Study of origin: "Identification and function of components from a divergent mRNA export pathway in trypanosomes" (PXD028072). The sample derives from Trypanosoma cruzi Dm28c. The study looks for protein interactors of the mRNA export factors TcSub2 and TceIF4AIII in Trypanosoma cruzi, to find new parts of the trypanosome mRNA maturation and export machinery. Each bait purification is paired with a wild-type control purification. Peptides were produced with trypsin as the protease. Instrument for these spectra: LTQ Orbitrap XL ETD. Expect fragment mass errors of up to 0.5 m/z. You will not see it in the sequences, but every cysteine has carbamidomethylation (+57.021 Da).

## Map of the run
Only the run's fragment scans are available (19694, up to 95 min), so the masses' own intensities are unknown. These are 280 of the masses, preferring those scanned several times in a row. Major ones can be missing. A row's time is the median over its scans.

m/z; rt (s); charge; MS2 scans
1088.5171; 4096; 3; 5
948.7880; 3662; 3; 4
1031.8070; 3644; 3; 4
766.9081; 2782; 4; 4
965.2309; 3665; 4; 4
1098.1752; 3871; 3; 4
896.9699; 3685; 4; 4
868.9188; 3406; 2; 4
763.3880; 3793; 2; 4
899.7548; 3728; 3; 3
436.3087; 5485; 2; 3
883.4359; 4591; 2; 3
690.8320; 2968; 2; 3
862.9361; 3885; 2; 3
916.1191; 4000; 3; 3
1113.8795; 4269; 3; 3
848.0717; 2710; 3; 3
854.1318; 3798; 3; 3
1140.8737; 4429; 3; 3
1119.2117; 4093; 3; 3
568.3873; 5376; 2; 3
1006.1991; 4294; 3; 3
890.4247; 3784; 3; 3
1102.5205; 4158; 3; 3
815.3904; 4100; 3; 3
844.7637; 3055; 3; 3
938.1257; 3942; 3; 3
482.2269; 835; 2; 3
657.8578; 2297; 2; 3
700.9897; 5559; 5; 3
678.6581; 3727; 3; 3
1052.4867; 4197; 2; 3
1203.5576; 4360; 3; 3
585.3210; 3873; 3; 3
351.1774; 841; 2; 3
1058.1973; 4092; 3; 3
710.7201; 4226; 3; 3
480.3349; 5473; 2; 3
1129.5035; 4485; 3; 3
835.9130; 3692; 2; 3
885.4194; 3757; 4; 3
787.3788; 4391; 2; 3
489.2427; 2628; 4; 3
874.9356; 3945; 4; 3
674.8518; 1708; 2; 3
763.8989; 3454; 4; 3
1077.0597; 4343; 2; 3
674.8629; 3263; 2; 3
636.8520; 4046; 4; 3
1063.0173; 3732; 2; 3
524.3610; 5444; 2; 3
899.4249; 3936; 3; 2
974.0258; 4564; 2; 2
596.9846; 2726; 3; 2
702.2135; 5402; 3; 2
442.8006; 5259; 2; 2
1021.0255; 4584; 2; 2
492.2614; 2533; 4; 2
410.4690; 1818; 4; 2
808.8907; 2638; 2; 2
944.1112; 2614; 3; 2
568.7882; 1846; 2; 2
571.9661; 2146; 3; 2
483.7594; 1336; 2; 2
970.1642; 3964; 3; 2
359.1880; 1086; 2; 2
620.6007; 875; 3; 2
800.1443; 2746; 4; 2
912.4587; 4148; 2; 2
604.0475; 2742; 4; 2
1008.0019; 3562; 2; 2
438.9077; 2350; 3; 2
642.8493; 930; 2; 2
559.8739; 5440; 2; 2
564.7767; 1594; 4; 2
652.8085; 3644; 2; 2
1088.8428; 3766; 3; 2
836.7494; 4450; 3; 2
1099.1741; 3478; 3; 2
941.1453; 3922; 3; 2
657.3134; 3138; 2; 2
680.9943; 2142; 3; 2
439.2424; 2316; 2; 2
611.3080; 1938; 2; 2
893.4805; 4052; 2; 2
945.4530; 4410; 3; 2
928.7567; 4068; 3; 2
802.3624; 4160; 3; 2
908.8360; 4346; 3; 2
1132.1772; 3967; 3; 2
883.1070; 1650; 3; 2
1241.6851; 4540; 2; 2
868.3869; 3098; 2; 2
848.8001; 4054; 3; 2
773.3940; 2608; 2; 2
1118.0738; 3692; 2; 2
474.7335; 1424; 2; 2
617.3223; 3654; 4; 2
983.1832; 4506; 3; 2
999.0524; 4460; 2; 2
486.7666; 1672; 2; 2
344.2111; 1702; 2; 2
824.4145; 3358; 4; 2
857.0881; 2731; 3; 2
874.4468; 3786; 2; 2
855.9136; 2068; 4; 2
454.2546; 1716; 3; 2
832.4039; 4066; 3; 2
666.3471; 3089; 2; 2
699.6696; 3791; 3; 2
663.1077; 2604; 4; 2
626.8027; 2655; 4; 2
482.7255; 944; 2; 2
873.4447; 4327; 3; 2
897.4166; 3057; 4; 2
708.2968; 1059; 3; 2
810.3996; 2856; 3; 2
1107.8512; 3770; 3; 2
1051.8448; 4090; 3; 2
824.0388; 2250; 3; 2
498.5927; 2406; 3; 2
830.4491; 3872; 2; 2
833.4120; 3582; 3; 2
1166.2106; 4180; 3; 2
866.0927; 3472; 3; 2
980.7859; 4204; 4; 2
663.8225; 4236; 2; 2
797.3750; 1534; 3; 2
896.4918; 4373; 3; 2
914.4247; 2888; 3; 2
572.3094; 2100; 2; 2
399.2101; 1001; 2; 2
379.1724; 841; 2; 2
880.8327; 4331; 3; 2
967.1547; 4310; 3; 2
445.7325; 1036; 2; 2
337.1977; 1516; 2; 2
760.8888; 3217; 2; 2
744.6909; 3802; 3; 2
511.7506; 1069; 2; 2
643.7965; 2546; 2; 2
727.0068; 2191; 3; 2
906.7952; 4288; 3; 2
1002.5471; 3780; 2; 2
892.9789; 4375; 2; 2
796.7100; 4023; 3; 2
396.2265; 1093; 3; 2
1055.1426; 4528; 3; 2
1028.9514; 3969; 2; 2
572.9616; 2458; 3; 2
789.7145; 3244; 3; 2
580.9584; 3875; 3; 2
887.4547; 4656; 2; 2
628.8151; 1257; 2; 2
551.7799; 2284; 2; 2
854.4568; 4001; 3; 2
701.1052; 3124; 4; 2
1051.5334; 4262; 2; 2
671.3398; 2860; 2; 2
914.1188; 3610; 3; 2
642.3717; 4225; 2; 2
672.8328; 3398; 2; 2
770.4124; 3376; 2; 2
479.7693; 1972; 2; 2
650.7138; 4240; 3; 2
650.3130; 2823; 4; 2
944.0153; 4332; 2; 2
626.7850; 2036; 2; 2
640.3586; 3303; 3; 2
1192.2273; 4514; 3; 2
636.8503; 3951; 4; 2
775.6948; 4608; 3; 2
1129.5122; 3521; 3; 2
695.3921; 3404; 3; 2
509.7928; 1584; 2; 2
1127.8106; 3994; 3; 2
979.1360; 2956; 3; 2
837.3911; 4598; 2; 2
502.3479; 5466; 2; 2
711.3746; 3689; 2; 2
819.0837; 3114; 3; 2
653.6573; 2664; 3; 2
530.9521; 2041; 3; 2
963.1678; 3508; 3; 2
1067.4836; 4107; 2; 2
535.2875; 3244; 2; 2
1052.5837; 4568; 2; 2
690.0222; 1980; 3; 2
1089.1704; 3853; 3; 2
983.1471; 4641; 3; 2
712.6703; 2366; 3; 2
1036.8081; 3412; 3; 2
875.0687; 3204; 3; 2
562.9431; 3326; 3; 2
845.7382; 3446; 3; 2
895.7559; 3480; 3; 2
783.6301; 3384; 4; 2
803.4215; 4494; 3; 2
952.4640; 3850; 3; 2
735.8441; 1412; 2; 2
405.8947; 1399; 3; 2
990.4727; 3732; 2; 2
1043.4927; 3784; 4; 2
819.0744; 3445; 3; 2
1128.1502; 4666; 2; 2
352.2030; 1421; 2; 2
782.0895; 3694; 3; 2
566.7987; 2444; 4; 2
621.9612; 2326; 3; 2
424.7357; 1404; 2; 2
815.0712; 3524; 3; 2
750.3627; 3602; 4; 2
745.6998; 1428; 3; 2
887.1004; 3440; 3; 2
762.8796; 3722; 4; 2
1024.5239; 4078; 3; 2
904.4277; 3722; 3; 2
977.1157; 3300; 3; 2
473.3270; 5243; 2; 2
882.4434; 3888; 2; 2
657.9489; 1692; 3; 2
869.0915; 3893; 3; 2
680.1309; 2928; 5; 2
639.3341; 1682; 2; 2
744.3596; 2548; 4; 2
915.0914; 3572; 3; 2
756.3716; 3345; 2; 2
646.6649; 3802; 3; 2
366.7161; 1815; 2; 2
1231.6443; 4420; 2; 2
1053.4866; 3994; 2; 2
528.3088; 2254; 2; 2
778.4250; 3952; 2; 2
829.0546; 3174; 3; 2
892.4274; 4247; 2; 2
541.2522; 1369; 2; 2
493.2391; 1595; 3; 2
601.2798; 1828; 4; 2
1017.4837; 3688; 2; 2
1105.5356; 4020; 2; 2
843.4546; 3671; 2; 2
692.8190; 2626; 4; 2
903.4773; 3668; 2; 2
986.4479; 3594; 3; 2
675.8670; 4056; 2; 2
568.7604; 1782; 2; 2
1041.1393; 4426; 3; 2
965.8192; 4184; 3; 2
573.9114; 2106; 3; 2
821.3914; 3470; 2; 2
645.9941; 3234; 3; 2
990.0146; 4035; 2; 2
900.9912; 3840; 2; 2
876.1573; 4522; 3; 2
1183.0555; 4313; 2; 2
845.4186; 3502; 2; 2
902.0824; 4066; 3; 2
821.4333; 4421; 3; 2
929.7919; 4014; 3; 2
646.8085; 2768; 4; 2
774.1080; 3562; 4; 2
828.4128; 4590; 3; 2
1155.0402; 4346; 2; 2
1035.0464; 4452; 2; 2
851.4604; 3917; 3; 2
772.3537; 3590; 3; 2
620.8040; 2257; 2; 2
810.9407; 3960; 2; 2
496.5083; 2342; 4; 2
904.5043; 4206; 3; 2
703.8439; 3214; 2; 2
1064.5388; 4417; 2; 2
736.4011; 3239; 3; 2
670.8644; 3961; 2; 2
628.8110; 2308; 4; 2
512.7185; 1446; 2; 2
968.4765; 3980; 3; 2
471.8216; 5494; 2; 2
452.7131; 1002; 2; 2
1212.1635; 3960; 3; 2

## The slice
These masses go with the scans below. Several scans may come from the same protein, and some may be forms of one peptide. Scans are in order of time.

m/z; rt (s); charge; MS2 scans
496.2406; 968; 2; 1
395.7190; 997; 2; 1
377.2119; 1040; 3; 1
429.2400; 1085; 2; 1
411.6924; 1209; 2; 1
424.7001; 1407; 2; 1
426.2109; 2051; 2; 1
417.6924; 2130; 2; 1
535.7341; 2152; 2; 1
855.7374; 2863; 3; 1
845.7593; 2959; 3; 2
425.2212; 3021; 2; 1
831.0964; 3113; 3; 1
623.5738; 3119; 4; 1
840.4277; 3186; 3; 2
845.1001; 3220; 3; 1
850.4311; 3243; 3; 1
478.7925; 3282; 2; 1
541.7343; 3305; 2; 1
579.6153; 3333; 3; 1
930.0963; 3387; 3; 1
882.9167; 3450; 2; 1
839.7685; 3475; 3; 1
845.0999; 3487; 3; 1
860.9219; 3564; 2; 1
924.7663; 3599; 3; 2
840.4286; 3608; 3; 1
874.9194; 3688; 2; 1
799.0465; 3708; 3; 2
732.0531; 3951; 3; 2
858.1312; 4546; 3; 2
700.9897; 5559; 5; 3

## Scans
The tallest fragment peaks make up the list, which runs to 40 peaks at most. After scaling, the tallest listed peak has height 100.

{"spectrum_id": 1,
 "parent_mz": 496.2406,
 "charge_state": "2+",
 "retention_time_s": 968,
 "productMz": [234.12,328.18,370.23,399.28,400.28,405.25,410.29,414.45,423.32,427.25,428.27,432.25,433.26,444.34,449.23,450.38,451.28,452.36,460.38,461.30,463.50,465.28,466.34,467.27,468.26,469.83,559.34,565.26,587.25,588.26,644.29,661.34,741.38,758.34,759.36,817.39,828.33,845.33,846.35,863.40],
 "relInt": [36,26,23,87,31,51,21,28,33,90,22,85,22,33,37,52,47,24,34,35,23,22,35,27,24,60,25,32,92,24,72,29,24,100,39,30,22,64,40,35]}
Sequence: RGNVCGNSK
Reliability: near certain, 99%
Other possibilities: none
Source protein: Elongation factor 1-alpha (Ef-1-alpha) (TCDM_04654, V5DGZ5)
Fragment annotation: y2 (234.12), b3 (328.18), y4 (405.25), b4-NH3 (410.29), b8++ (423.32), b4 (427.25), b4 M+1 (428.27), y5 (565.26), b5 (587.25), b5 M+1 (588.26), b6 (644.29), b7-NH3 (741.38), b7 (758.34), b7 M+1 (759.36), y8-H2O or a8 (817.39), b8-NH3 (828.33), b8 (845.33), b8 M+1 (846.35)

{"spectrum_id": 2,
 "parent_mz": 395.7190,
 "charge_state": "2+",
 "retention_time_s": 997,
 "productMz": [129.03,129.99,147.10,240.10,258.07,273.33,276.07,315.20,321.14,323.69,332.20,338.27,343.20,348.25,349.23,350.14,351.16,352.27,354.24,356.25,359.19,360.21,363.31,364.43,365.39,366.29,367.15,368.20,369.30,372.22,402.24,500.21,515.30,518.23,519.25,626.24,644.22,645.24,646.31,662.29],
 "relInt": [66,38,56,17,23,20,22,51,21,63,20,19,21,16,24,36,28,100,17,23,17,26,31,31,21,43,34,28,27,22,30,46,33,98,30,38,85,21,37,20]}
Sequence: SGKELEK
Reliability: near certain, 99%
Other possibilities: none
Source protein: Elongation factor 1-alpha (Ef-1-alpha) (TCDM_04654, V5DGZ5)
Fragment annotation: y1-H2O (129.03), y1 (147.10), y2-H2O or b5++ (258.07), y2 (276.07), y5++ (323.69), y6++ (352.27), y3-NH3 (372.22), b4 (402.24), b5 (515.30), y4 (518.23), y4 M+1 (519.25), b6-H2O (626.24), b6 (644.22), b6 M+1 (645.24), y5 (646.31)

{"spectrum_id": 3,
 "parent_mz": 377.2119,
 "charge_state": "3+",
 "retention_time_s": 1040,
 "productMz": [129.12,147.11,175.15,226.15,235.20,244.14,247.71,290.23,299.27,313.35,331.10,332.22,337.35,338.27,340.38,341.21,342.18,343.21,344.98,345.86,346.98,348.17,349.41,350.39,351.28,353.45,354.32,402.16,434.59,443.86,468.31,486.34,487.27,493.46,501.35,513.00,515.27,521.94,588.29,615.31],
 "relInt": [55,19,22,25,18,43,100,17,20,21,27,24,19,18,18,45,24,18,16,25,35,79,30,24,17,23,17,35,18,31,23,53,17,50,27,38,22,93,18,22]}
Against scan 2, the neutral mass is about 339.19 Da heavier. Recurring here: scan 2's b4, b5 and y1. Moved by the same mass, divided by the ion's charge: that scan's y2 to 615.31 (y5 here), y5++ to 493.46 (y8++ here), y6++ to 521.94 (y9++ here).
Sequence: SGKELEKNPK
Reliability: near certain, 99%
Other possibilities: none
Source protein: Elongation factor 1-alpha (Ef-1-alpha) (TCDM_04654, V5DGZ5)
Fragment annotation: y1-H2O (129.12), y1 (147.11), y2-H2O (226.15), y2 (244.14), y9+++ (348.17), b4 (402.16), b8++ (443.86), y4-H2O (468.31), y4 (486.34), y4 M+1 (487.27), y8++ (493.46), b5 (515.27), y9++ (521.94), y5 (615.31)

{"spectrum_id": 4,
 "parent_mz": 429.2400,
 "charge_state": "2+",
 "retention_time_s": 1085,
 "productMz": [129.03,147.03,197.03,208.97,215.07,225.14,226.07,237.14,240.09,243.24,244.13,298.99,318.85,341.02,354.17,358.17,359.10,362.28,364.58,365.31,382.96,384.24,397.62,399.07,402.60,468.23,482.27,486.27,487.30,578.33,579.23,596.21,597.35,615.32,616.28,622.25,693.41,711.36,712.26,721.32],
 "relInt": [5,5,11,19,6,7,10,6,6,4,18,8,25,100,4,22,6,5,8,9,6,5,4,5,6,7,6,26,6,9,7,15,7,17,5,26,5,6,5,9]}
Compared with scan 3, this peptide measures about 272.15 Da lighter. Shared peaks include scan 3's y1, y2, y4 and y5. Moved by the same mass: that scan's b5 to 243.24 (b2 here).
Sequence: ELEKNPK
Reliability: near certain, 98%
Other possibilities: none
Source protein: Elongation factor 1-alpha (Ef-1-alpha) (TCDM_04654, V5DGZ5)
Fragment annotation: y1-H2O (129.03), y1 (147.03), a2 (215.07), b2-H2O (225.14), y2-H2O or b2-NH3 (226.07), b2 (243.24), y2 (244.13), b3-H2O (354.17), y3 (358.17), y3 M+1 (359.10), y4-H2O (468.23), b4-H2O (482.27), y4 (486.27), y4 M+1 (487.30), b5-H2O (596.21), y5 (615.32), y5 M+1 (616.28), b6-H2O (693.41)

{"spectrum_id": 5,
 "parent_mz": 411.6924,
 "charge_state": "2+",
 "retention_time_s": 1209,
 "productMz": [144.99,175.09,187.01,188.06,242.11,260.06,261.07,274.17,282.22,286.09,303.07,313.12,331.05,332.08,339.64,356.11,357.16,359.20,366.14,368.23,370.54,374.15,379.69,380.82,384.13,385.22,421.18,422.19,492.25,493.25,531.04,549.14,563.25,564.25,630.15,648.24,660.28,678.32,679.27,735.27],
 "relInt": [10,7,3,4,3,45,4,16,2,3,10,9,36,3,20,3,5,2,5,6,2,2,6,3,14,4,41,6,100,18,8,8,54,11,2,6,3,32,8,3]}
Sequence: SGDAAM[+15.9949]VR
Reliability: near certain, 99%
Other possibilities: none
Source protein: Elongation factor 1-alpha (Ef-1-alpha) (TCDM_04654, V5DGZ5)
Fragment annotation: b2 (144.99), y1 (175.09), b3-H2O (242.11), b3 (260.06), y2 (274.17), y5++ (282.22), a4 (303.07), b4-H2O (313.12), b4 (331.05), y6++ (339.64), y7++ (368.23), a5 (374.15), b5-H2O (384.13), b5-H2O M+1 (385.22), y3 (421.18), y3 M+1 (422.19), y4 (492.25), y4 M+1 (493.25), b6 (549.14), y5 (563.25), y5 M+1 (564.25), b7-H2O (630.15), b7 (648.24), y6-H2O (660.28), y6 (678.32), y6 M+1 (679.27), y7 (735.27)

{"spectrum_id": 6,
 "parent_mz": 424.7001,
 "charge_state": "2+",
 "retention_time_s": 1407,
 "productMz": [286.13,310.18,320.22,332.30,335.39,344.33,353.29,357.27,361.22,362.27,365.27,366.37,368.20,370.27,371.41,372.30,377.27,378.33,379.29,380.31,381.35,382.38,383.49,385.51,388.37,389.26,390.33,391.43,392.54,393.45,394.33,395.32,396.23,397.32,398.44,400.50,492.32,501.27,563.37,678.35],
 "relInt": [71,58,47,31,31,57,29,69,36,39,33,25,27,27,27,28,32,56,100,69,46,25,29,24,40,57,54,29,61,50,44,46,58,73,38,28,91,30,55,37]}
Sequence: [+26.0157]-SGDAAM[+15.9949]VR
Reliability: toss-up, 40%
Other possibilities: other, toss-up, 60%
Source protein: Elongation factor 1-alpha (Ef-1-alpha) (TCDM_04654, V5DGZ5), if the peptide is right
Fragment annotation: b3 (286.13), b4 (357.27), y7++ (368.20), y4 (492.32), y5 (563.37), y6 (678.35)

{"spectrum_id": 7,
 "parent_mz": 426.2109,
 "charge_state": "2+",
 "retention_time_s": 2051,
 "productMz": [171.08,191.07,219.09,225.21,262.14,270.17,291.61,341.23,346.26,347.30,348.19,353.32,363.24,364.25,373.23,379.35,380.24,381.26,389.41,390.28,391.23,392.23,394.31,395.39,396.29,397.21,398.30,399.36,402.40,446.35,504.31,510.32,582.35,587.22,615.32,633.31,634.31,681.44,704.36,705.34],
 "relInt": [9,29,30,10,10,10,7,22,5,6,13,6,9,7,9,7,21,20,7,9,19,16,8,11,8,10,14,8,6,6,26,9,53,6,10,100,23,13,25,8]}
Sequence: FAEIES[+27.9949]K
Reliability: very likely, 90%
Other possibilities: none
Source protein: Elongation factor 1-alpha (Ef-1-alpha) (TCDM_04654, V5DGZ5)
Fragment annotation: a2 (191.07), b2 (219.09), y2 (262.14), b3 (348.19), y3-H2O (373.23), y3 (391.23), y4 (504.31), y5-H2O (615.32), y5 (633.31), y5 M+1 (634.31), y6 (704.36), b6 (705.34)

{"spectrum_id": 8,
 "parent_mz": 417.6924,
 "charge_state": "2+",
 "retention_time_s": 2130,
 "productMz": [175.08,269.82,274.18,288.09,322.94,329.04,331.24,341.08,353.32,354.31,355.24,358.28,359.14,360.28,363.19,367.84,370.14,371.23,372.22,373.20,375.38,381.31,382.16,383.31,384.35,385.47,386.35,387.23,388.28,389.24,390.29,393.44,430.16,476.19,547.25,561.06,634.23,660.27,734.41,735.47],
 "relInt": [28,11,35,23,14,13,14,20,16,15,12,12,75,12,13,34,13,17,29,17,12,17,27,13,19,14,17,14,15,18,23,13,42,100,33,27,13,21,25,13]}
Relative to scan 5, this peptide measures about 12.00 Da heavier. The peaks in common include that scan's y1 and y2. Shifted by that mass: scan 5's b7 to 660.27.
Sequence: [+27.9949]-SGDAAMVR
Reliability: very likely, 85%
Other possibilities: other, long shot, 15%
Source protein: Elongation factor 1-alpha (Ef-1-alpha) (TCDM_04654, V5DGZ5)
Fragment annotation: y1 (175.08), y2 (274.18), b3 (288.09), b4-H2O (341.08), b4 (359.14), b5 (430.16), y4 (476.19), y5 (547.25), b7 (660.27)

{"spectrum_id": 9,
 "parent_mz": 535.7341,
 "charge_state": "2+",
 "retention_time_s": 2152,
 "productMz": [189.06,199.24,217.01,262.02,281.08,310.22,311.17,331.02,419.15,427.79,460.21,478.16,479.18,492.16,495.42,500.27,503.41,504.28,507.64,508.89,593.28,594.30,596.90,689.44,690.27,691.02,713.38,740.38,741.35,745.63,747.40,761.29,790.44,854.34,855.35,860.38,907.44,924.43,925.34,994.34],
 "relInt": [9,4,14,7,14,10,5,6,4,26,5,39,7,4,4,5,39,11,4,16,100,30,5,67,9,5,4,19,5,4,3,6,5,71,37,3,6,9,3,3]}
Sequence: SENM[+15.9949]PWYK
Reliability: near certain, 99%
Other possibilities: none
Source protein: Elongation factor 1-alpha (Ef-1-alpha) (TCDM_04654, V5DGZ5)
Fragment annotation: a2 (189.06), b2 (217.01), y2 (310.22), b3 (331.02), y6++ (427.79), b4-H2O (460.21), b4 (478.16), y7++ (492.16), y4 (593.28), y4 M+1 (594.30), y5 (740.38), y5 M+1 (741.35), b6 (761.29), y6 (854.34), y6 M+1 (855.35), b7-NH3 (907.44), b7 (924.43), b7 M+1 (925.34)

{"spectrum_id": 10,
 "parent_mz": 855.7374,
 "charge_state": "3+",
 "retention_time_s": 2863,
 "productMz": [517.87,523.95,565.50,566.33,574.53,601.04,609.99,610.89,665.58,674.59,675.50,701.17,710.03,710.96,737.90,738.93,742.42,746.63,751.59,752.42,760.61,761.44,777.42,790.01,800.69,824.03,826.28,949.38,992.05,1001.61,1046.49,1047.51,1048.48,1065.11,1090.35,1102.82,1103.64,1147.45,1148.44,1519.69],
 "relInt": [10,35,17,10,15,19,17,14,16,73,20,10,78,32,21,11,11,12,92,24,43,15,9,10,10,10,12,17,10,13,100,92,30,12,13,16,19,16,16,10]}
Sequence: [+26.0157]-SIEM[+15.9949]HHEQLAEATPGDNVGFNVK
Reliability: long shot, 35%
Other possibilities: other, likely, 65%
Source protein: Elongation factor 1-alpha (Ef-1-alpha) (TCDM_04654, V5DGZ5), if the peptide is right
Fragment annotation: b8++ (517.87), y10++ (523.95), y11++ or b9++ (574.53), y12++ or b10++ (609.99), y13++ or b11++ (674.59), y14++ or b12++ (710.03), b13++ (760.61), y7 or b6 (777.42), y9 (949.38), b18++ (1001.61), y10 (1046.49), b20++ (1103.64), b9 or y11 (1147.45), b13 (1519.69)

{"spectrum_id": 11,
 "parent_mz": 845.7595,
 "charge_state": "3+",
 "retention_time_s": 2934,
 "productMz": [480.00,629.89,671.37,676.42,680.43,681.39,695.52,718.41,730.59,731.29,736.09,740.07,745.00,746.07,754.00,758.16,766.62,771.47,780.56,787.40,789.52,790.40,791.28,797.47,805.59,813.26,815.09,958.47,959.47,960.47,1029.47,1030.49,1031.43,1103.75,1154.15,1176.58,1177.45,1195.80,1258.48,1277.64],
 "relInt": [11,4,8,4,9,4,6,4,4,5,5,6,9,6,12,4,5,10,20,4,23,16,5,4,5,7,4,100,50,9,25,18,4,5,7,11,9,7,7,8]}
Sequence: VETGT[+27.9949]M[+15.9949]KPGDVVTFAPANVTTEVK
Reliability: long shot, 20%
Other possibilities: VET[+27.9949]GTM[+15.9949]KPGDVVTFAPANVTTEVK, long shot, 10%; [+27.9949]-VETGTM[+15.9949]KPGDVVTFAPANVTTEVK, long shot, 5%; other, likely, 65%
The peaks do not settle the modification site.
Source protein: Elongation factor 1-alpha (Ef-1-alpha) (TCDM_04654, V5DGZ5), if the peptide is right
Fragment annotation for the leading candidate: y9++ (480.00), b12++ (629.89), b13-H2O++ (671.37), y6 (676.42), b13++ (680.43), b14-H2O++ (745.00), b14++ (754.00), b15-H2O++ (780.56), b15++ (789.52), y7 (790.40), y9 (958.47), y9 M+1 (959.47), y10 (1029.47), y21++ (1103.75), y22++ (1154.15), y11 (1176.58), y11 M+1 (1177.45), b12 (1258.48), y12 (1277.64)

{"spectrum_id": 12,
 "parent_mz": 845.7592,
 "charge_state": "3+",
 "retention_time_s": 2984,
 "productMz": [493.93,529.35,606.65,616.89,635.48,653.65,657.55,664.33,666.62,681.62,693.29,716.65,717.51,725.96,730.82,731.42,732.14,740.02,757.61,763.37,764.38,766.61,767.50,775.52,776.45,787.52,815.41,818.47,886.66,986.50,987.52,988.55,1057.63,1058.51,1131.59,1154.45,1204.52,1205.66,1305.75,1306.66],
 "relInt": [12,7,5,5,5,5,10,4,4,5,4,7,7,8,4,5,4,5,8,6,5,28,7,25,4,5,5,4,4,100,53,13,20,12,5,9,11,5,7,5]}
Sequence: VETGTM[+15.9949]KPGDVVTFAPANVT[+27.9949]TEVK
Reliability: long shot, 20%
Other possibilities: VETGTM[+15.9949]KPGDVVTFAPANVTT[+27.9949]EVK, long shot, 20%; other, toss-up, 60%
The peaks do not settle the modification site.
Source protein: Elongation factor 1-alpha (Ef-1-alpha) (TCDM_04654, V5DGZ5), if the peptide is right
Fragment annotation for the leading candidate: y9++ (493.93), y10++ (529.35), y12++ (653.65), b13-H2O++ (657.55), b13++ (666.62), b14++ (740.02), b7 (763.37), b15-H2O++ (766.61), b15++ (775.52), y7 (818.47), y9 (986.50), y9 M+1 (987.52), y10 (1057.63), y10 M+1 (1058.51), b11 (1131.59), y22++ (1154.45), y11 (1204.52), y11 M+1 (1205.66), y12 (1305.75), y12 M+1 (1306.66)

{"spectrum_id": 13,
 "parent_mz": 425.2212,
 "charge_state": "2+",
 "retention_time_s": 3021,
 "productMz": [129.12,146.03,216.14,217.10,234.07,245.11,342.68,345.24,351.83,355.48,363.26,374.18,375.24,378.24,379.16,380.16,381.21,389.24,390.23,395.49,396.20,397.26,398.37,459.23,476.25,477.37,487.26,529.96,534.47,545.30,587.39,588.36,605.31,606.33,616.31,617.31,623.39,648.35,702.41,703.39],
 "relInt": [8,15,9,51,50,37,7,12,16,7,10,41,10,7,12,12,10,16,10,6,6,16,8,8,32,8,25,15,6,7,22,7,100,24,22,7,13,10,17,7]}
Sequence: unidentified

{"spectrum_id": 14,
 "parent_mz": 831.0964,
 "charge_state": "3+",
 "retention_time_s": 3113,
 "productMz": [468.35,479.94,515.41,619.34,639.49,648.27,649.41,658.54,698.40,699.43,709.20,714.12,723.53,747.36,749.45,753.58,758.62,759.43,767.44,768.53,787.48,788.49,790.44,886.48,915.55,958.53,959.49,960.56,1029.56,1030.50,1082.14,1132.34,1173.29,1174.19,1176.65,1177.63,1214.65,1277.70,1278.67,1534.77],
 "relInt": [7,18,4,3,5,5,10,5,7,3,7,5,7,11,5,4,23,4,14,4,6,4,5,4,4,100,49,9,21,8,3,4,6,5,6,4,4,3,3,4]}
Sequence: VETGTMKPGDVVTFAPANVTTEVK
Reliability: very likely, 90%
Other possibilities: none
Source protein: Elongation factor 1-alpha (Ef-1-alpha) (TCDM_04654, V5DGZ5)
Fragment annotation: y9++ (479.94), y10++ (515.41), b6 (619.34), y12++ (639.49), b13-H2O++ (649.41), b7 (747.36), b15-H2O++ (758.62), b15++ (767.44), y7 (790.44), y9 (958.53), y9 M+1 (959.49), y10 (1029.56), y10 M+1 (1030.50), y22++ (1132.34), b23++ (1173.29), y11 (1176.65), y11 M+1 (1177.63), b12 (1214.65), y12 (1277.70), y12 M+1 (1278.67)

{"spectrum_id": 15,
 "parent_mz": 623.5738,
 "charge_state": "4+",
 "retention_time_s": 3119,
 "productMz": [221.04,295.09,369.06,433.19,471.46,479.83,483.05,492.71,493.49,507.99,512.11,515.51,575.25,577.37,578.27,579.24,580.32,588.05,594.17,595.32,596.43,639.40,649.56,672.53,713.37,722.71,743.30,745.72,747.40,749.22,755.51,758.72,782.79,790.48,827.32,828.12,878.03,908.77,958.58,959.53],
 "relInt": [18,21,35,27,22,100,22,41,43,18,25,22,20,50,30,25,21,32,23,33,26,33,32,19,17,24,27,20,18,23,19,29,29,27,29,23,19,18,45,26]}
The same neutral mass as scan 14, at another charge and at about the same time. Shared peaks include that scan's b7, y7, y9, y9++, y10++ and y12++.
Sequence: VETGTMKPGDVVTFAPANVTTEVK
Reliability: very likely, 90%
Other possibilities: none
Source protein: Elongation factor 1-alpha (Ef-1-alpha) (TCDM_04654, V5DGZ5)
Fragment annotation: y9++ (479.83), y10++ (515.51), y5 (577.37), y12++ (639.40), b13-H2O++ (649.56), b7 (747.40), y7 (790.48), b18++ (908.77), y9 (958.58), y9 M+1 (959.53)

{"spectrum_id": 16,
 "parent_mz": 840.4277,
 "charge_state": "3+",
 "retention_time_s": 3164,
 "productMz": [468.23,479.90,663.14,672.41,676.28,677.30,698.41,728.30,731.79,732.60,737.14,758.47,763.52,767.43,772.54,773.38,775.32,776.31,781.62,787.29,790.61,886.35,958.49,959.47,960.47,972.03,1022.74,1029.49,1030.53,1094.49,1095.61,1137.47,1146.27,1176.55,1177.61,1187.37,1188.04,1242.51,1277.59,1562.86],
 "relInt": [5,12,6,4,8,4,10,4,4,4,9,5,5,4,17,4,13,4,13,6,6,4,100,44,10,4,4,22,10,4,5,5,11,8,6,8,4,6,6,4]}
Relative to scan 14, the neutral mass is about 27.99 Da heavier. Recurring here: scan 14's y9, y9++, y10, y11 and y12. Moved by the same mass, divided by the ion's charge: scan 14's b7 to 775.32, b12 to 1242.51, b15++ to 781.62, b23++ to 1187.37, y22++ to 1146.27.
Sequence: VETGT[+27.9949]MKPGDVVTFAPANVTTEVK
Reliability: toss-up, 60%
Other possibilities: VET[+27.9949]GTMKPGDVVTFAPANVTTEVK, long shot, 10%; [+27.9949]-VETGTMKPGDVVTFAPANVTTEVK, long shot, 10%; other, long shot, 20%
The peaks do not settle the modification site.
Source protein: Elongation factor 1-alpha (Ef-1-alpha) (TCDM_04654, V5DGZ5), if the peptide is right
Fragment annotation for the leading candidate: y9++ (479.90), b13++ (672.41), y6 (676.28), y6 M+1 (677.30), b14-H2O++ or b14-NH3++ (737.14), b15-H2O++ (772.54), b7 (775.32), b7 M+1 (776.31), b15++ (781.62), y9 (958.49), y9 M+1 (959.47), b19++ (972.03), b20++ (1022.74), y10 (1029.49), y10 M+1 (1030.53), y21++ (1095.61), y22++ (1146.27), y11 (1176.55), y11 M+1 (1177.61), b23++ (1187.37), b12 (1242.51), y12 (1277.59)

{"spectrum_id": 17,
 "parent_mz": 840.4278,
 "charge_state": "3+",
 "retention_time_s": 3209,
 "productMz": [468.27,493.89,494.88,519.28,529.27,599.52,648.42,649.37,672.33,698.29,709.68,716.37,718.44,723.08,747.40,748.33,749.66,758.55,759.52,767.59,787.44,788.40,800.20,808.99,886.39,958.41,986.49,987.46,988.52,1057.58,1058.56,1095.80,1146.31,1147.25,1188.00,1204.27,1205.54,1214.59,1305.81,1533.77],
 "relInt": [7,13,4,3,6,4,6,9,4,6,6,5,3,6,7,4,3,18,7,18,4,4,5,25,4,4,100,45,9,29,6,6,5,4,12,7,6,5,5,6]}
Sequence: VETGTMKPGDVVTFAPANVT[+27.9949]TEVK
Reliability: long shot, 20%
Other possibilities: VETGTMKPGDVVTFAPANVTT[+27.9949]EVK, long shot, 20%; other, toss-up, 60%
The peaks do not settle the modification site.
Source protein: Elongation factor 1-alpha (Ef-1-alpha) (TCDM_04654, V5DGZ5), if the peptide is right
Fragment annotation for the leading candidate: y9++ (493.89), y10++ (529.27), b13-H2O++ (649.37), b7 (747.40), b7 M+1 (748.33), b15-H2O++ or y22-H2O+++ (758.55), b15++ (767.59), y9 (986.49), y9 M+1 (987.46), y10 (1057.58), y10 M+1 (1058.56), y21++ (1095.80), y22++ (1146.31), b12 (1214.59), y12 (1305.81), b15 (1533.77)

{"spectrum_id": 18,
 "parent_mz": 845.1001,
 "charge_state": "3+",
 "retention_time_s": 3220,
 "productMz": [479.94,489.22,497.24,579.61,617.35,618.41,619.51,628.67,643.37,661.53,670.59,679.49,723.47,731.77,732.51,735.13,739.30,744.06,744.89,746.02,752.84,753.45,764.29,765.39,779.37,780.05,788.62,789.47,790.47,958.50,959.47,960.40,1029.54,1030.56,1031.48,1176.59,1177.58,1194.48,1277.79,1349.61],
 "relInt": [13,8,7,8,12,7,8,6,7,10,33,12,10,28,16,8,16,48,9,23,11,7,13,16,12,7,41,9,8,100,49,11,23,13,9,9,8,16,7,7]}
Sequence: [+26.0157]-VETGTM[+15.9949]KPGDVVTFAPANVTTEVK
Reliability: long shot, 35%
Other possibilities: other, likely, 65%
Source protein: Elongation factor 1-alpha (Ef-1-alpha) (TCDM_04654, V5DGZ5), if the peptide is right
Fragment annotation: y9++ (479.94), b5-NH3 (497.24), b12++ (628.67), b6-H2O (643.37), b13-H2O++ (670.59), b13++ (679.49), b14-H2O++ (744.06), b14++ (752.84), b15-H2O++ (779.37), b15++ (788.62), y9 (958.50), y9 M+1 (959.47), y10 (1029.54), y10 M+1 (1030.56), y11 (1176.59), y11 M+1 (1177.58), b23++ (1194.48), y12 (1277.79)

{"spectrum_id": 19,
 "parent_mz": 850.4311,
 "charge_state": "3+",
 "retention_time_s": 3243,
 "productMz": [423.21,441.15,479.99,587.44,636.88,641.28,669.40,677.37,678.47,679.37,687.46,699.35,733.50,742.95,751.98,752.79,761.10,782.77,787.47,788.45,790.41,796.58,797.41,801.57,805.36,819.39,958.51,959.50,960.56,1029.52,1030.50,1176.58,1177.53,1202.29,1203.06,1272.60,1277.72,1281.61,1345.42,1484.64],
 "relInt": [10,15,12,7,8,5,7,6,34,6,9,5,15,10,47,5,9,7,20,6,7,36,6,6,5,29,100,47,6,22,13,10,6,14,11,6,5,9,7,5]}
Sequence: [+42.0106]-VETGTM[+15.9949]KPGDVVTFAPANVTTEVK
Reliability: long shot, 35%
Other possibilities: other, likely, 65%
Source protein: Elongation factor 1-alpha (Ef-1-alpha) (TCDM_04654, V5DGZ5), if the peptide is right
Fragment annotation: y9++ or b9++ (479.99), b11++ (587.44), b12++ (636.88), b6 (677.37), b13-H2O++ (678.47), b13++ (687.46), b14-H2O++ (751.98), b14++ (761.10), y7 (790.41), b15++ (796.58), b7 (805.36), y9 (958.51), y10 (1029.52), y10 M+1 (1030.50), y11 (1176.58), y11 M+1 (1177.53), b23++ (1202.29), b12 (1272.60), y12 (1277.72)

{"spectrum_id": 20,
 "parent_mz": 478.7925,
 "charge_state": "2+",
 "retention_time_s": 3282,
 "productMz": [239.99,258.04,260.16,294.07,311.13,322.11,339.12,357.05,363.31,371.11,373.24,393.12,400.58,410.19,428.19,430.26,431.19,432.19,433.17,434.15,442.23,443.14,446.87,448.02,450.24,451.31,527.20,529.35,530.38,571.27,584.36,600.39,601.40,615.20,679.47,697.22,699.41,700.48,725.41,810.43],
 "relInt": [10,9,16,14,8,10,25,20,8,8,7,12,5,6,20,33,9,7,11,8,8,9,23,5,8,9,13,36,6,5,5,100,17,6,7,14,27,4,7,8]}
Sequence: [+27.9949]-QTVAVGIIK
Reliability: very likely, 85%
Other possibilities: other, long shot, 15%
Source protein: Elongation factor 1-alpha (Ef-1-alpha) (TCDM_04654, V5DGZ5)
Fragment annotation: b2-H2O (239.99), b2 (258.04), y2 (260.16), b3-H2O (339.12), b3 (357.05), y3 (373.24), b4-H2O (410.19), b4 (428.19), y4 (430.26), y4 M+1 (431.19), b5 (527.20), y5 (529.35), y5 M+1 (530.38), b6 (584.36), y6 (600.39), y6 M+1 (601.40), b7-H2O (679.47), b7 (697.22), y7 (699.41), y7 M+1 (700.48), b8 (810.43)

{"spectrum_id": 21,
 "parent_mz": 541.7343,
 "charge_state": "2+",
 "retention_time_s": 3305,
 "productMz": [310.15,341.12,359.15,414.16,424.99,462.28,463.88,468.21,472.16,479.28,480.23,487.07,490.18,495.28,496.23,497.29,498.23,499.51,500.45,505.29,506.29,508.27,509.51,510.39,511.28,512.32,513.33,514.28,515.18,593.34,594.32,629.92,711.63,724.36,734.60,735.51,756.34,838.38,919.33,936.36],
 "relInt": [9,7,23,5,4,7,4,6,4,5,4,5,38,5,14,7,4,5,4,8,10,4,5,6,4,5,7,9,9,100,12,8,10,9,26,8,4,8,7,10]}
Compared with scan 9, the neutral mass is about 12.00 Da heavier. Recurring here: that scan's y2 and y4. Shifted by that mass: scan 9's b4 to 490.18, b7 to 936.36.
Sequence: [+27.9949]-SENMPWYK
Reliability: likely, 80%
Other possibilities: S[+27.9949]ENMPWYK, long shot, 10%
The peaks do not settle the modification site.
Source protein: Elongation factor 1-alpha (Ef-1-alpha) (TCDM_04654, V5DGZ5)
Fragment annotation for the leading candidate: y2 (310.15), b3-H2O (341.12), b3 (359.15), b4-H2O (472.16), y3-NH3 (479.28), b4 (490.18), y3 (496.23), y4 (593.34), y4 M+1 (594.32), y5 (724.36), b6-NH3 (756.34), y6 (838.38), b7-NH3 (919.33), b7 (936.36)

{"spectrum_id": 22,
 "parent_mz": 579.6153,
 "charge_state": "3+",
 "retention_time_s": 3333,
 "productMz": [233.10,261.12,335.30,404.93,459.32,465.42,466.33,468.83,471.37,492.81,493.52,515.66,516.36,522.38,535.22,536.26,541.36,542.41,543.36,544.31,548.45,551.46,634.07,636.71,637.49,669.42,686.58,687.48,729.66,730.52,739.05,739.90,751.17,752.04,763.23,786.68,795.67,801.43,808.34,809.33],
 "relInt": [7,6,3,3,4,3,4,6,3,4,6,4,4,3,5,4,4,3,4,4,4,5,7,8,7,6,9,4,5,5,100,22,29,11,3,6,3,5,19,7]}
Sequence: FIPISGWQGDNM[+15.9949]IDK
Reliability: near certain, 99%
Other possibilities: none
Source protein: Elongation factor 1-alpha (Ef-1-alpha) (TCDM_04654, V5DGZ5)
Fragment annotation: b2 (261.12), y8++ (468.83), b4 (471.37), y4 (522.38), y13++ (739.05), y6 (751.17), y6 M+1 (752.04), b7 (801.43), y7 (808.34), y7 M+1 (809.33)

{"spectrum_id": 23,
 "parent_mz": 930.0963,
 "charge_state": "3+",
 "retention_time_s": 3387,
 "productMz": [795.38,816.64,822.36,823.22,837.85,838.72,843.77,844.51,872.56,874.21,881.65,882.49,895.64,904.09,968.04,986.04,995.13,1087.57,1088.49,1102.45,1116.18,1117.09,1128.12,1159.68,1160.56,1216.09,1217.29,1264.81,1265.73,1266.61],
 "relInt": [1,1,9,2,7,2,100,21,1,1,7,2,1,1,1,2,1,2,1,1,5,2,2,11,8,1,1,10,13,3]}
Sequence: FIPISGWQGDNM[+15.9949]IDKSENM[+15.9949]PWYK
Reliability: very likely, 90%
Other possibilities: none
Source protein: Elongation factor 1-alpha (Ef-1-alpha) (TCDM_04654, V5DGZ5)
Fragment annotation: y21+++ (843.77), y13++ (844.51), y17++ (1087.57), y18++ (1116.18), y19++ (1159.68), y21++ (1264.81)

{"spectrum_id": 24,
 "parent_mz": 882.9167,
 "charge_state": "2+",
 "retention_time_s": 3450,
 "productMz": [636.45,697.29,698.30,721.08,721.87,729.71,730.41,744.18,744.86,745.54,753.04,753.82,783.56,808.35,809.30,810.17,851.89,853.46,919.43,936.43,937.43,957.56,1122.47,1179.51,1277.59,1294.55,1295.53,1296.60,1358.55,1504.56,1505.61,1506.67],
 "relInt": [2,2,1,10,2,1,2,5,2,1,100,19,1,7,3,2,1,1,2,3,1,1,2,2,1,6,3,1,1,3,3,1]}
Sequence: FIPIS[+27.9949]GWQGDNM[+15.9949]IDK
Reliability: very likely, 90%
Other possibilities: none
Source protein: Elongation factor 1-alpha (Ef-1-alpha) (TCDM_04654, V5DGZ5)
Fragment annotation: y5 (636.45), y13++ (753.04), y7 (808.35), y8 (936.43), y8 M+1 (937.43), y9 (1122.47), y11 (1294.55), y11 M+1 (1295.53), y13 (1504.56), y13 M+1 (1505.61)

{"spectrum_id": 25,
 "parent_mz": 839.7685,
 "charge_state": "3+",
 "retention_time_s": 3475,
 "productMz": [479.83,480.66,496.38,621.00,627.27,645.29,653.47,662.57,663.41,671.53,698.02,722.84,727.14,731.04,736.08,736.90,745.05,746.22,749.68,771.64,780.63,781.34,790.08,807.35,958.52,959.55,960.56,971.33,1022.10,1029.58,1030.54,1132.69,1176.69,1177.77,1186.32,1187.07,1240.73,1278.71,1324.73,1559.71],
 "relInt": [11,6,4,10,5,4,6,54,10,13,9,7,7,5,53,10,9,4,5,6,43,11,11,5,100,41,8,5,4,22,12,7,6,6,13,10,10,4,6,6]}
Sequence: [+26.0157]-VETGTMKPGDVVTFAPANVTTEVK
Reliability: long shot, 35%
Other possibilities: other, likely, 65%
Source protein: Elongation factor 1-alpha (Ef-1-alpha) (TCDM_04654, V5DGZ5), if the peptide is right
Fragment annotation: y9++ (479.83), b5-H2O (496.38), b12++ (621.00), b6-H2O (627.27), b6 (645.29), b13-H2O++ (662.57), b13++ (671.53), b14-H2O++ (736.08), b14++ (745.05), b15++ (780.63), y9 (958.52), y9 M+1 (959.55), b19++ (971.33), y10 (1029.58), y10 M+1 (1030.54), y11 (1176.69), b23++ (1186.32), b12 (1240.73), b13-NH3 (1324.73), b15 (1559.71)

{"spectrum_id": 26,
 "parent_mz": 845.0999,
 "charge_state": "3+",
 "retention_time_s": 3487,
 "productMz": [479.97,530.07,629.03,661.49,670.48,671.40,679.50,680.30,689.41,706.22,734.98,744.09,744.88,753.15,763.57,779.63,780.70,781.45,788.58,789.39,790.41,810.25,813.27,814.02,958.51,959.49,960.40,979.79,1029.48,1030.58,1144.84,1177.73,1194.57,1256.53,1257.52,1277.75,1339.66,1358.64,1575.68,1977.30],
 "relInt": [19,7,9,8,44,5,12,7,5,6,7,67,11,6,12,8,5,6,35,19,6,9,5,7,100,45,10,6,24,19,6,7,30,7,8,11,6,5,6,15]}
Sequence: [+42.0106]-VETGTMKPGDVVTFAPANVTTEVK
Reliability: long shot, 35%
Other possibilities: other, likely, 65%
Source protein: Elongation factor 1-alpha (Ef-1-alpha) (TCDM_04654, V5DGZ5), if the peptide is right
Fragment annotation: y9++ (479.97), b12++ (629.03), b6 (661.49), b13-H2O++ (670.48), b13++ (679.50), b14-H2O++ (744.09), b14++ (753.15), b15++ (788.58), y9 (958.51), y9 M+1 (959.49), y10 or b20++ (1029.48), b22++ (1144.84), b23++ (1194.57), b12 (1256.53), y12 (1277.75), b13-H2O (1339.66), y13-H2O (1358.64), b15 (1575.68)

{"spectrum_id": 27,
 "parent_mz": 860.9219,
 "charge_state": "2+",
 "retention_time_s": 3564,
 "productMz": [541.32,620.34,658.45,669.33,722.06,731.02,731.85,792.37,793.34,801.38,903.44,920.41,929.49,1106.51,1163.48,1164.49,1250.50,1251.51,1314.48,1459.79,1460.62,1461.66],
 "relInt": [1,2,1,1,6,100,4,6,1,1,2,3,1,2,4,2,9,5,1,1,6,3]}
Against scan 22, the neutral mass is about 15.99 Da lighter. Shared peaks include scan 22's b7. Moved by the same mass, divided by the ion's charge: that scan's y7 to 792.37, y13++ to 731.02.
Sequence: FIPISGWQGDNMIDK
Reliability: near certain, 99%
Other possibilities: none
Source protein: Elongation factor 1-alpha (Ef-1-alpha) (TCDM_04654, V5DGZ5)
Fragment annotation: y5 (620.34), y13-H2O++ (722.06), y13++ (731.02), y7 (792.37), y7 M+1 (793.34), b7 (801.38), y8 (920.41), b8 (929.49), y9 (1106.51), y10 (1163.48), y10 M+1 (1164.49), y11 (1250.50), y11 M+1 (1251.51), b13 (1459.79), y13 (1460.62), y13 M+1 (1461.66)

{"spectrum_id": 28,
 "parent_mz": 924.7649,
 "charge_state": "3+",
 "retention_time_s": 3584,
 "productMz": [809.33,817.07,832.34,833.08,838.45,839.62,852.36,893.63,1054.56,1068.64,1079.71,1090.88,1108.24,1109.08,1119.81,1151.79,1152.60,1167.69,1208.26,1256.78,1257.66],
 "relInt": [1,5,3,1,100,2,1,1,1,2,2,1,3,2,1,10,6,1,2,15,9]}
Compared with scan 23, this peptide measures about 15.99 Da lighter. Shifted by that mass, divided by the ion's charge: scan 23's y18++ to 1108.24, y19++ to 1151.79, y21++ to 1256.78.
Sequence: FIPISGWQGDNM[+15.9949]IDKSENMPWYK
Reliability: likely, 70%
Other possibilities: FIPISGWQGDNMIDKSENM[+15.9949]PWYK, long shot, 20%
The peaks do not settle the modification site.
Source protein: Elongation factor 1-alpha (Ef-1-alpha) (TCDM_04654, V5DGZ5)
Fragment annotation for the leading candidate: y6 (838.45), y6 M+1 (839.62), y18++ (1108.24), y19++ (1151.79), y21++ (1256.78)

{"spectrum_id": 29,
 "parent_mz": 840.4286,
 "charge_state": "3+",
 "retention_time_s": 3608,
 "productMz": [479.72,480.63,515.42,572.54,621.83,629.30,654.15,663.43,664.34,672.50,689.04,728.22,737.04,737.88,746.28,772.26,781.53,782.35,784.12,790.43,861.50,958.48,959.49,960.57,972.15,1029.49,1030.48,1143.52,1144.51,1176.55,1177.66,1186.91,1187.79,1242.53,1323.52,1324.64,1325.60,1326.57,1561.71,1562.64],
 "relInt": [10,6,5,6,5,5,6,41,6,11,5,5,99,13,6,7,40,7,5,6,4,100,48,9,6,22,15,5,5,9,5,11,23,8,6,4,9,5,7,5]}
Sequence: [+27.9949]-VETGTMKPGDVVTFAPANVTTEVK
Reliability: long shot, 20%
Other possibilities: VETGT[+27.9949]MKPGDVVTFAPANVTTEVK, long shot, 10%; VET[+27.9949]GTMKPGDVVTFAPANVTTEVK, long shot, 5%; other, likely, 65%
The peaks do not settle the modification site.
Source protein: Elongation factor 1-alpha (Ef-1-alpha) (TCDM_04654, V5DGZ5), if the peptide is right
Fragment annotation for the leading candidate: y9++ (479.72), y10++ (515.42), b12++ (621.83), b6-H2O (629.30), b13-H2O++ (663.43), b13++ (672.50), y13++ (689.04), b14-H2O++ (737.04), b14++ (746.28), b15++ (781.53), y7 (790.43), y8 (861.50), y9 (958.48), y9 M+1 (959.49), b19++ (972.15), y10 (1029.49), y10 M+1 (1030.48), b11 (1143.52), b11 M+1 (1144.51), y11 (1176.55), y11 M+1 (1177.66), b23++ (1186.91), y23-H2O++ (1187.79), b12 (1242.53), b13-H2O (1325.60), b15 (1561.71), b15 M+1 (1562.64)

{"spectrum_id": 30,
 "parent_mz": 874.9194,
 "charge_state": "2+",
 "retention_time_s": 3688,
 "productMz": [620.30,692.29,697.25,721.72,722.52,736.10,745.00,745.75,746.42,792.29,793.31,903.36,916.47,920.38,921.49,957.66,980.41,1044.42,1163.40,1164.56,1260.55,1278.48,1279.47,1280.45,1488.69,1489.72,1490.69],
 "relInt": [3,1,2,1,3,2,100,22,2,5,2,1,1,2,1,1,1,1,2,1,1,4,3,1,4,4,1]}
Sequence: FIPIS[+27.9949]GWQGDNMIDK
Reliability: toss-up, 40%
Other possibilities: other, toss-up, 60%
Source protein: Elongation factor 1-alpha (Ef-1-alpha) (TCDM_04654, V5DGZ5), if the peptide is right
Fragment annotation: y5 (620.30), y13++ (745.00), y7 (792.29), y7 M+1 (793.31), y8 (920.38), y8 M+1 (921.49), y11-H2O (1260.55), y11 (1278.48), y11 M+1 (1279.47), y13 (1488.69), y13 M+1 (1489.72)

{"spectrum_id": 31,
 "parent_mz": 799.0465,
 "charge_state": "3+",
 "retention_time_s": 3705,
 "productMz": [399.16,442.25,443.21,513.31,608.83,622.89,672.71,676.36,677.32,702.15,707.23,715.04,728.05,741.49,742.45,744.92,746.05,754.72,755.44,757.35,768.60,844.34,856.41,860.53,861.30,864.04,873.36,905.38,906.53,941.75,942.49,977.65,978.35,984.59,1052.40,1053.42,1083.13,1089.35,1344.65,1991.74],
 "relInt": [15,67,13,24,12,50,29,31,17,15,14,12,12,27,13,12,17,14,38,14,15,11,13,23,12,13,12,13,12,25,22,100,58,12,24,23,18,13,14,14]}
Sequence: none found

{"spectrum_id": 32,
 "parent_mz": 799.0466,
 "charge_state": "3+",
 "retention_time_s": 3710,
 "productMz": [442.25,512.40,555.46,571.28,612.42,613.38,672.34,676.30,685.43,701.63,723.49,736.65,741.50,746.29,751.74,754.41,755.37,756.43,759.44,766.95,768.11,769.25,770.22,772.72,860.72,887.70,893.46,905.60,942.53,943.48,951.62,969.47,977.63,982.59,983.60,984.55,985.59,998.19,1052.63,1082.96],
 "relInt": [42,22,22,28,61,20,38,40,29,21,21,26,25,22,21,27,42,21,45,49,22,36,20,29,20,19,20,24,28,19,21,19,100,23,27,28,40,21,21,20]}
Sequence: [+27.9949]-MVPQKPM[+15.9949]CVEVFNDYAPLGR
Reliability: toss-up, 40%
Other possibilities: other, toss-up, 60%
Source protein: Elongation factor 1-alpha (Ef-1-alpha) (TCDM_04654, V5DGZ5), if the peptide is right
Fragment annotation: y4 (442.25), b5 (612.42), b5 M+1 (613.38), b11++ (672.34), y6 (676.30), y19+++ or b12++ (746.29), b14++ (860.72), y8 (905.60), b16++ (977.63), y9 (1052.63), b18++ (1082.96)

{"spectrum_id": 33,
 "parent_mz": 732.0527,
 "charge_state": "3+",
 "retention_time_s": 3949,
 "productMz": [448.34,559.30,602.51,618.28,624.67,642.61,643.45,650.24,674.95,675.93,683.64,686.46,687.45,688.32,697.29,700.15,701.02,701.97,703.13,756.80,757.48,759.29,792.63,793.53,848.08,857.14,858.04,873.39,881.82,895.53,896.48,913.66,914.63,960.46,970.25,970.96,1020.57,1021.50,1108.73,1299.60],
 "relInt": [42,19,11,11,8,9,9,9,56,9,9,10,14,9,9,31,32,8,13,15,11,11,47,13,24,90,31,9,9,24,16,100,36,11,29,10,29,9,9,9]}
Sequence: GPTLLEALDM[+15.9949]LEPPVRPSDK
Reliability: near certain, 99%
Other possibilities: none
Source protein: Elongation factor 1-alpha (Ef-1-alpha) (TCDM_04654, V5DGZ5)
Fragment annotation: y8++ (448.34), y5 (602.51), b12++ (650.24), y12++ (700.15), y13++ (756.80), y14++ (792.63), y15-H2O++ (848.08), y15++ (857.14), y8 (895.53), y8 M+1 (896.48), y16++ (913.66), y17++ (970.25), y18++ (1020.57), b12 (1299.60)

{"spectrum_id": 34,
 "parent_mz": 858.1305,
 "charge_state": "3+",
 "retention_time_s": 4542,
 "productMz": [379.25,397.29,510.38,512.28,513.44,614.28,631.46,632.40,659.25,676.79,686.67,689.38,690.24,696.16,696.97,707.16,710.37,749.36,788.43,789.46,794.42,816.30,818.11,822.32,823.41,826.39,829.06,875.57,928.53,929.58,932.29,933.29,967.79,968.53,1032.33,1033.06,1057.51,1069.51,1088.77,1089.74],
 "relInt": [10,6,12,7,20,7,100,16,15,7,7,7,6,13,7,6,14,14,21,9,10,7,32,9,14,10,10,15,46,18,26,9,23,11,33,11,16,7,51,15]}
Sequence: [+27.9949]-GPTLLEALDMLEPPVRPSDKPLR
Reliability: likely, 80%
Other possibilities: GPT[+27.9949]LLEALDMLEPPVRPSDKPLR, long shot, 10%
The peaks do not settle the modification site.
Source protein: Elongation factor 1-alpha (Ef-1-alpha) (TCDM_04654, V5DGZ5)
Fragment annotation for the leading candidate: b4-H2O (379.25), b4 (397.29), b5 (510.38), y4 (513.44), y11++ (631.46), y12++ or b13-H2O++ (696.16), b7 (710.37), y14++ (818.11), b8 (823.41), y15++ (875.57), y16++ (932.29), y17++ (967.79), y8 (968.53), y18++ (1032.33), b10 (1069.51), y19++ (1088.77)

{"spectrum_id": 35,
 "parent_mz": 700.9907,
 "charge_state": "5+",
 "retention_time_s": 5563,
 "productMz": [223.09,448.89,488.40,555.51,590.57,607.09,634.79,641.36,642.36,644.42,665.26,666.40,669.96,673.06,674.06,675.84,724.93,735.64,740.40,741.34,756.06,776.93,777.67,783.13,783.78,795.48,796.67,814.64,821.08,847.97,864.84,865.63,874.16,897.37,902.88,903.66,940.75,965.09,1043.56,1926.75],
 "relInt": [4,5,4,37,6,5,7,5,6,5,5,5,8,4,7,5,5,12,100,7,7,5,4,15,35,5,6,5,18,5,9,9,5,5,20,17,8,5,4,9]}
Sequence: GPTLLEALDMLEPPVRPSDKPLRLPLQDVYK
Reliability: likely, 75%
Other possibilities: other, long shot, 25%
Source protein: Elongation factor 1-alpha (Ef-1-alpha) (TCDM_04654, V5DGZ5), if the peptide is right
Fragment annotation: y8++ (488.40), y15+++ (590.57), y12++ (735.64), y19+++ (740.40), y20+++ (783.13), b8 (795.48), y21+++ (821.08), y22+++ (864.84), y23+++ (902.88), y24+++ (940.75)

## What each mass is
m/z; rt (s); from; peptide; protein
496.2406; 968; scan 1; RGNVCGNSK; Elongation factor 1-alpha (Ef-1-alpha) (V5DGZ5)
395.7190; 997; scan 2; SGKELEK; Elongation factor 1-alpha (Ef-1-alpha) (V5DGZ5)
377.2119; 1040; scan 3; SGKELEKNPK; Elongation factor 1-alpha (Ef-1-alpha) (V5DGZ5)
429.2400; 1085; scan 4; ELEKNPK; Elongation factor 1-alpha (Ef-1-alpha) (V5DGZ5)
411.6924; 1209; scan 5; SGDAAM[+15.9949]VR; Elongation factor 1-alpha (Ef-1-alpha) (V5DGZ5)
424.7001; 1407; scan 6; [+26.0157]-SGDAAM[+15.9949]VR (only a guess); Elongation factor 1-alpha (Ef-1-alpha) (V5DGZ5), if the peptide is right
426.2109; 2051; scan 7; FAEIES[+27.9949]K; Elongation factor 1-alpha (Ef-1-alpha) (V5DGZ5)
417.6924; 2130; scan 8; [+27.9949]-SGDAAMVR; Elongation factor 1-alpha (Ef-1-alpha) (V5DGZ5)
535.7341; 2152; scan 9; SENM[+15.9949]PWYK; Elongation factor 1-alpha (Ef-1-alpha) (V5DGZ5)
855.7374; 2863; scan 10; [+26.0157]-SIEM[+15.9949]HHEQLAEATPGDNVGFNVK (only a guess); Elongation factor 1-alpha (Ef-1-alpha) (V5DGZ5), if the peptide is right
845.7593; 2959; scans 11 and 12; VETGT[+27.9949]M[+15.9949]KPGDVVTFAPANVTTEVK (only a guess); Elongation factor 1-alpha (Ef-1-alpha) (V5DGZ5), if the peptide is right
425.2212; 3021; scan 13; not assigned; -
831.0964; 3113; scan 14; VETGTMKPGDVVTFAPANVTTEVK; Elongation factor 1-alpha (Ef-1-alpha) (V5DGZ5)
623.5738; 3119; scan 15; VETGTMKPGDVVTFAPANVTTEVK; Elongation factor 1-alpha (Ef-1-alpha) (V5DGZ5)
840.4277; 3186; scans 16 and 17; VETGT[+27.9949]MKPGDVVTFAPANVTTEVK (uncertain); Elongation factor 1-alpha (Ef-1-alpha) (V5DGZ5), if the peptide is right
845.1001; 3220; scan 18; [+26.0157]-VETGTM[+15.9949]KPGDVVTFAPANVTTEVK (only a guess); Elongation factor 1-alpha (Ef-1-alpha) (V5DGZ5), if the peptide is right
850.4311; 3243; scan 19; [+42.0106]-VETGTM[+15.9949]KPGDVVTFAPANVTTEVK (only a guess); Elongation factor 1-alpha (Ef-1-alpha) (V5DGZ5), if the peptide is right
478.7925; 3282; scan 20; [+27.9949]-QTVAVGIIK; Elongation factor 1-alpha (Ef-1-alpha) (V5DGZ5)
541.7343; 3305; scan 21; [+27.9949]-SENMPWYK (site uncertain); Elongation factor 1-alpha (Ef-1-alpha) (V5DGZ5)
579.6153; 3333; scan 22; FIPISGWQGDNM[+15.9949]IDK; Elongation factor 1-alpha (Ef-1-alpha) (V5DGZ5)
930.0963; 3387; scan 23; FIPISGWQGDNM[+15.9949]IDKSENM[+15.9949]PWYK; Elongation factor 1-alpha (Ef-1-alpha) (V5DGZ5)
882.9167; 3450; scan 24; FIPIS[+27.9949]GWQGDNM[+15.9949]IDK; Elongation factor 1-alpha (Ef-1-alpha) (V5DGZ5)
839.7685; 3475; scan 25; [+26.0157]-VETGTMKPGDVVTFAPANVTTEVK (only a guess); Elongation factor 1-alpha (Ef-1-alpha) (V5DGZ5), if the peptide is right
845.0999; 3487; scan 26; [+42.0106]-VETGTMKPGDVVTFAPANVTTEVK (only a guess); Elongation factor 1-alpha (Ef-1-alpha) (V5DGZ5), if the peptide is right
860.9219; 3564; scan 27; FIPISGWQGDNMIDK; Elongation factor 1-alpha (Ef-1-alpha) (V5DGZ5)
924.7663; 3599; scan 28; FIPISGWQGDNM[+15.9949]IDKSENMPWYK (site uncertain); Elongation factor 1-alpha (Ef-1-alpha) (V5DGZ5)
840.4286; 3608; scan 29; [+27.9949]-VETGTMKPGDVVTFAPANVTTEVK (only a guess); Elongation factor 1-alpha (Ef-1-alpha) (V5DGZ5), if the peptide is right
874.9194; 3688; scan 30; FIPIS[+27.9949]GWQGDNMIDK (only a guess); Elongation factor 1-alpha (Ef-1-alpha) (V5DGZ5), if the peptide is right
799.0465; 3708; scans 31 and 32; [+27.9949]-MVPQKPM[+15.9949]CVEVFNDYAPLGR (only a guess); Elongation factor 1-alpha (Ef-1-alpha) (V5DGZ5), if the peptide is right
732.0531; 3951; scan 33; GPTLLEALDM[+15.9949]LEPPVRPSDK; Elongation factor 1-alpha (Ef-1-alpha) (V5DGZ5)
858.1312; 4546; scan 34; [+27.9949]-GPTLLEALDMLEPPVRPSDKPLR (site uncertain); Elongation factor 1-alpha (Ef-1-alpha) (V5DGZ5)
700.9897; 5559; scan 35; GPTLLEALDMLEPPVRPSDKPLRLPLQDVYK (uncertain); Elongation factor 1-alpha (Ef-1-alpha) (V5DGZ5), if the peptide is right

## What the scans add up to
- Scans 1, 2, 3, 4, 5, 7, 8, 9, 14, 15, 20, 21, 22, 23, 24, 27, 28, 33 and 34: 13 peptides of Elongation factor 1-alpha (Ef-1-alpha) (TCDM_04654, V5DGZ5). These scans cover residues 190-235, 255-278, 310-318, 360-366, 371-380, 384-391 and 419-427 of its 716 residues. Scans 6, 10, 11, 12, 16, 17, 18, 19, 25, 26, 29, 30, 32 and 35 may belong here too.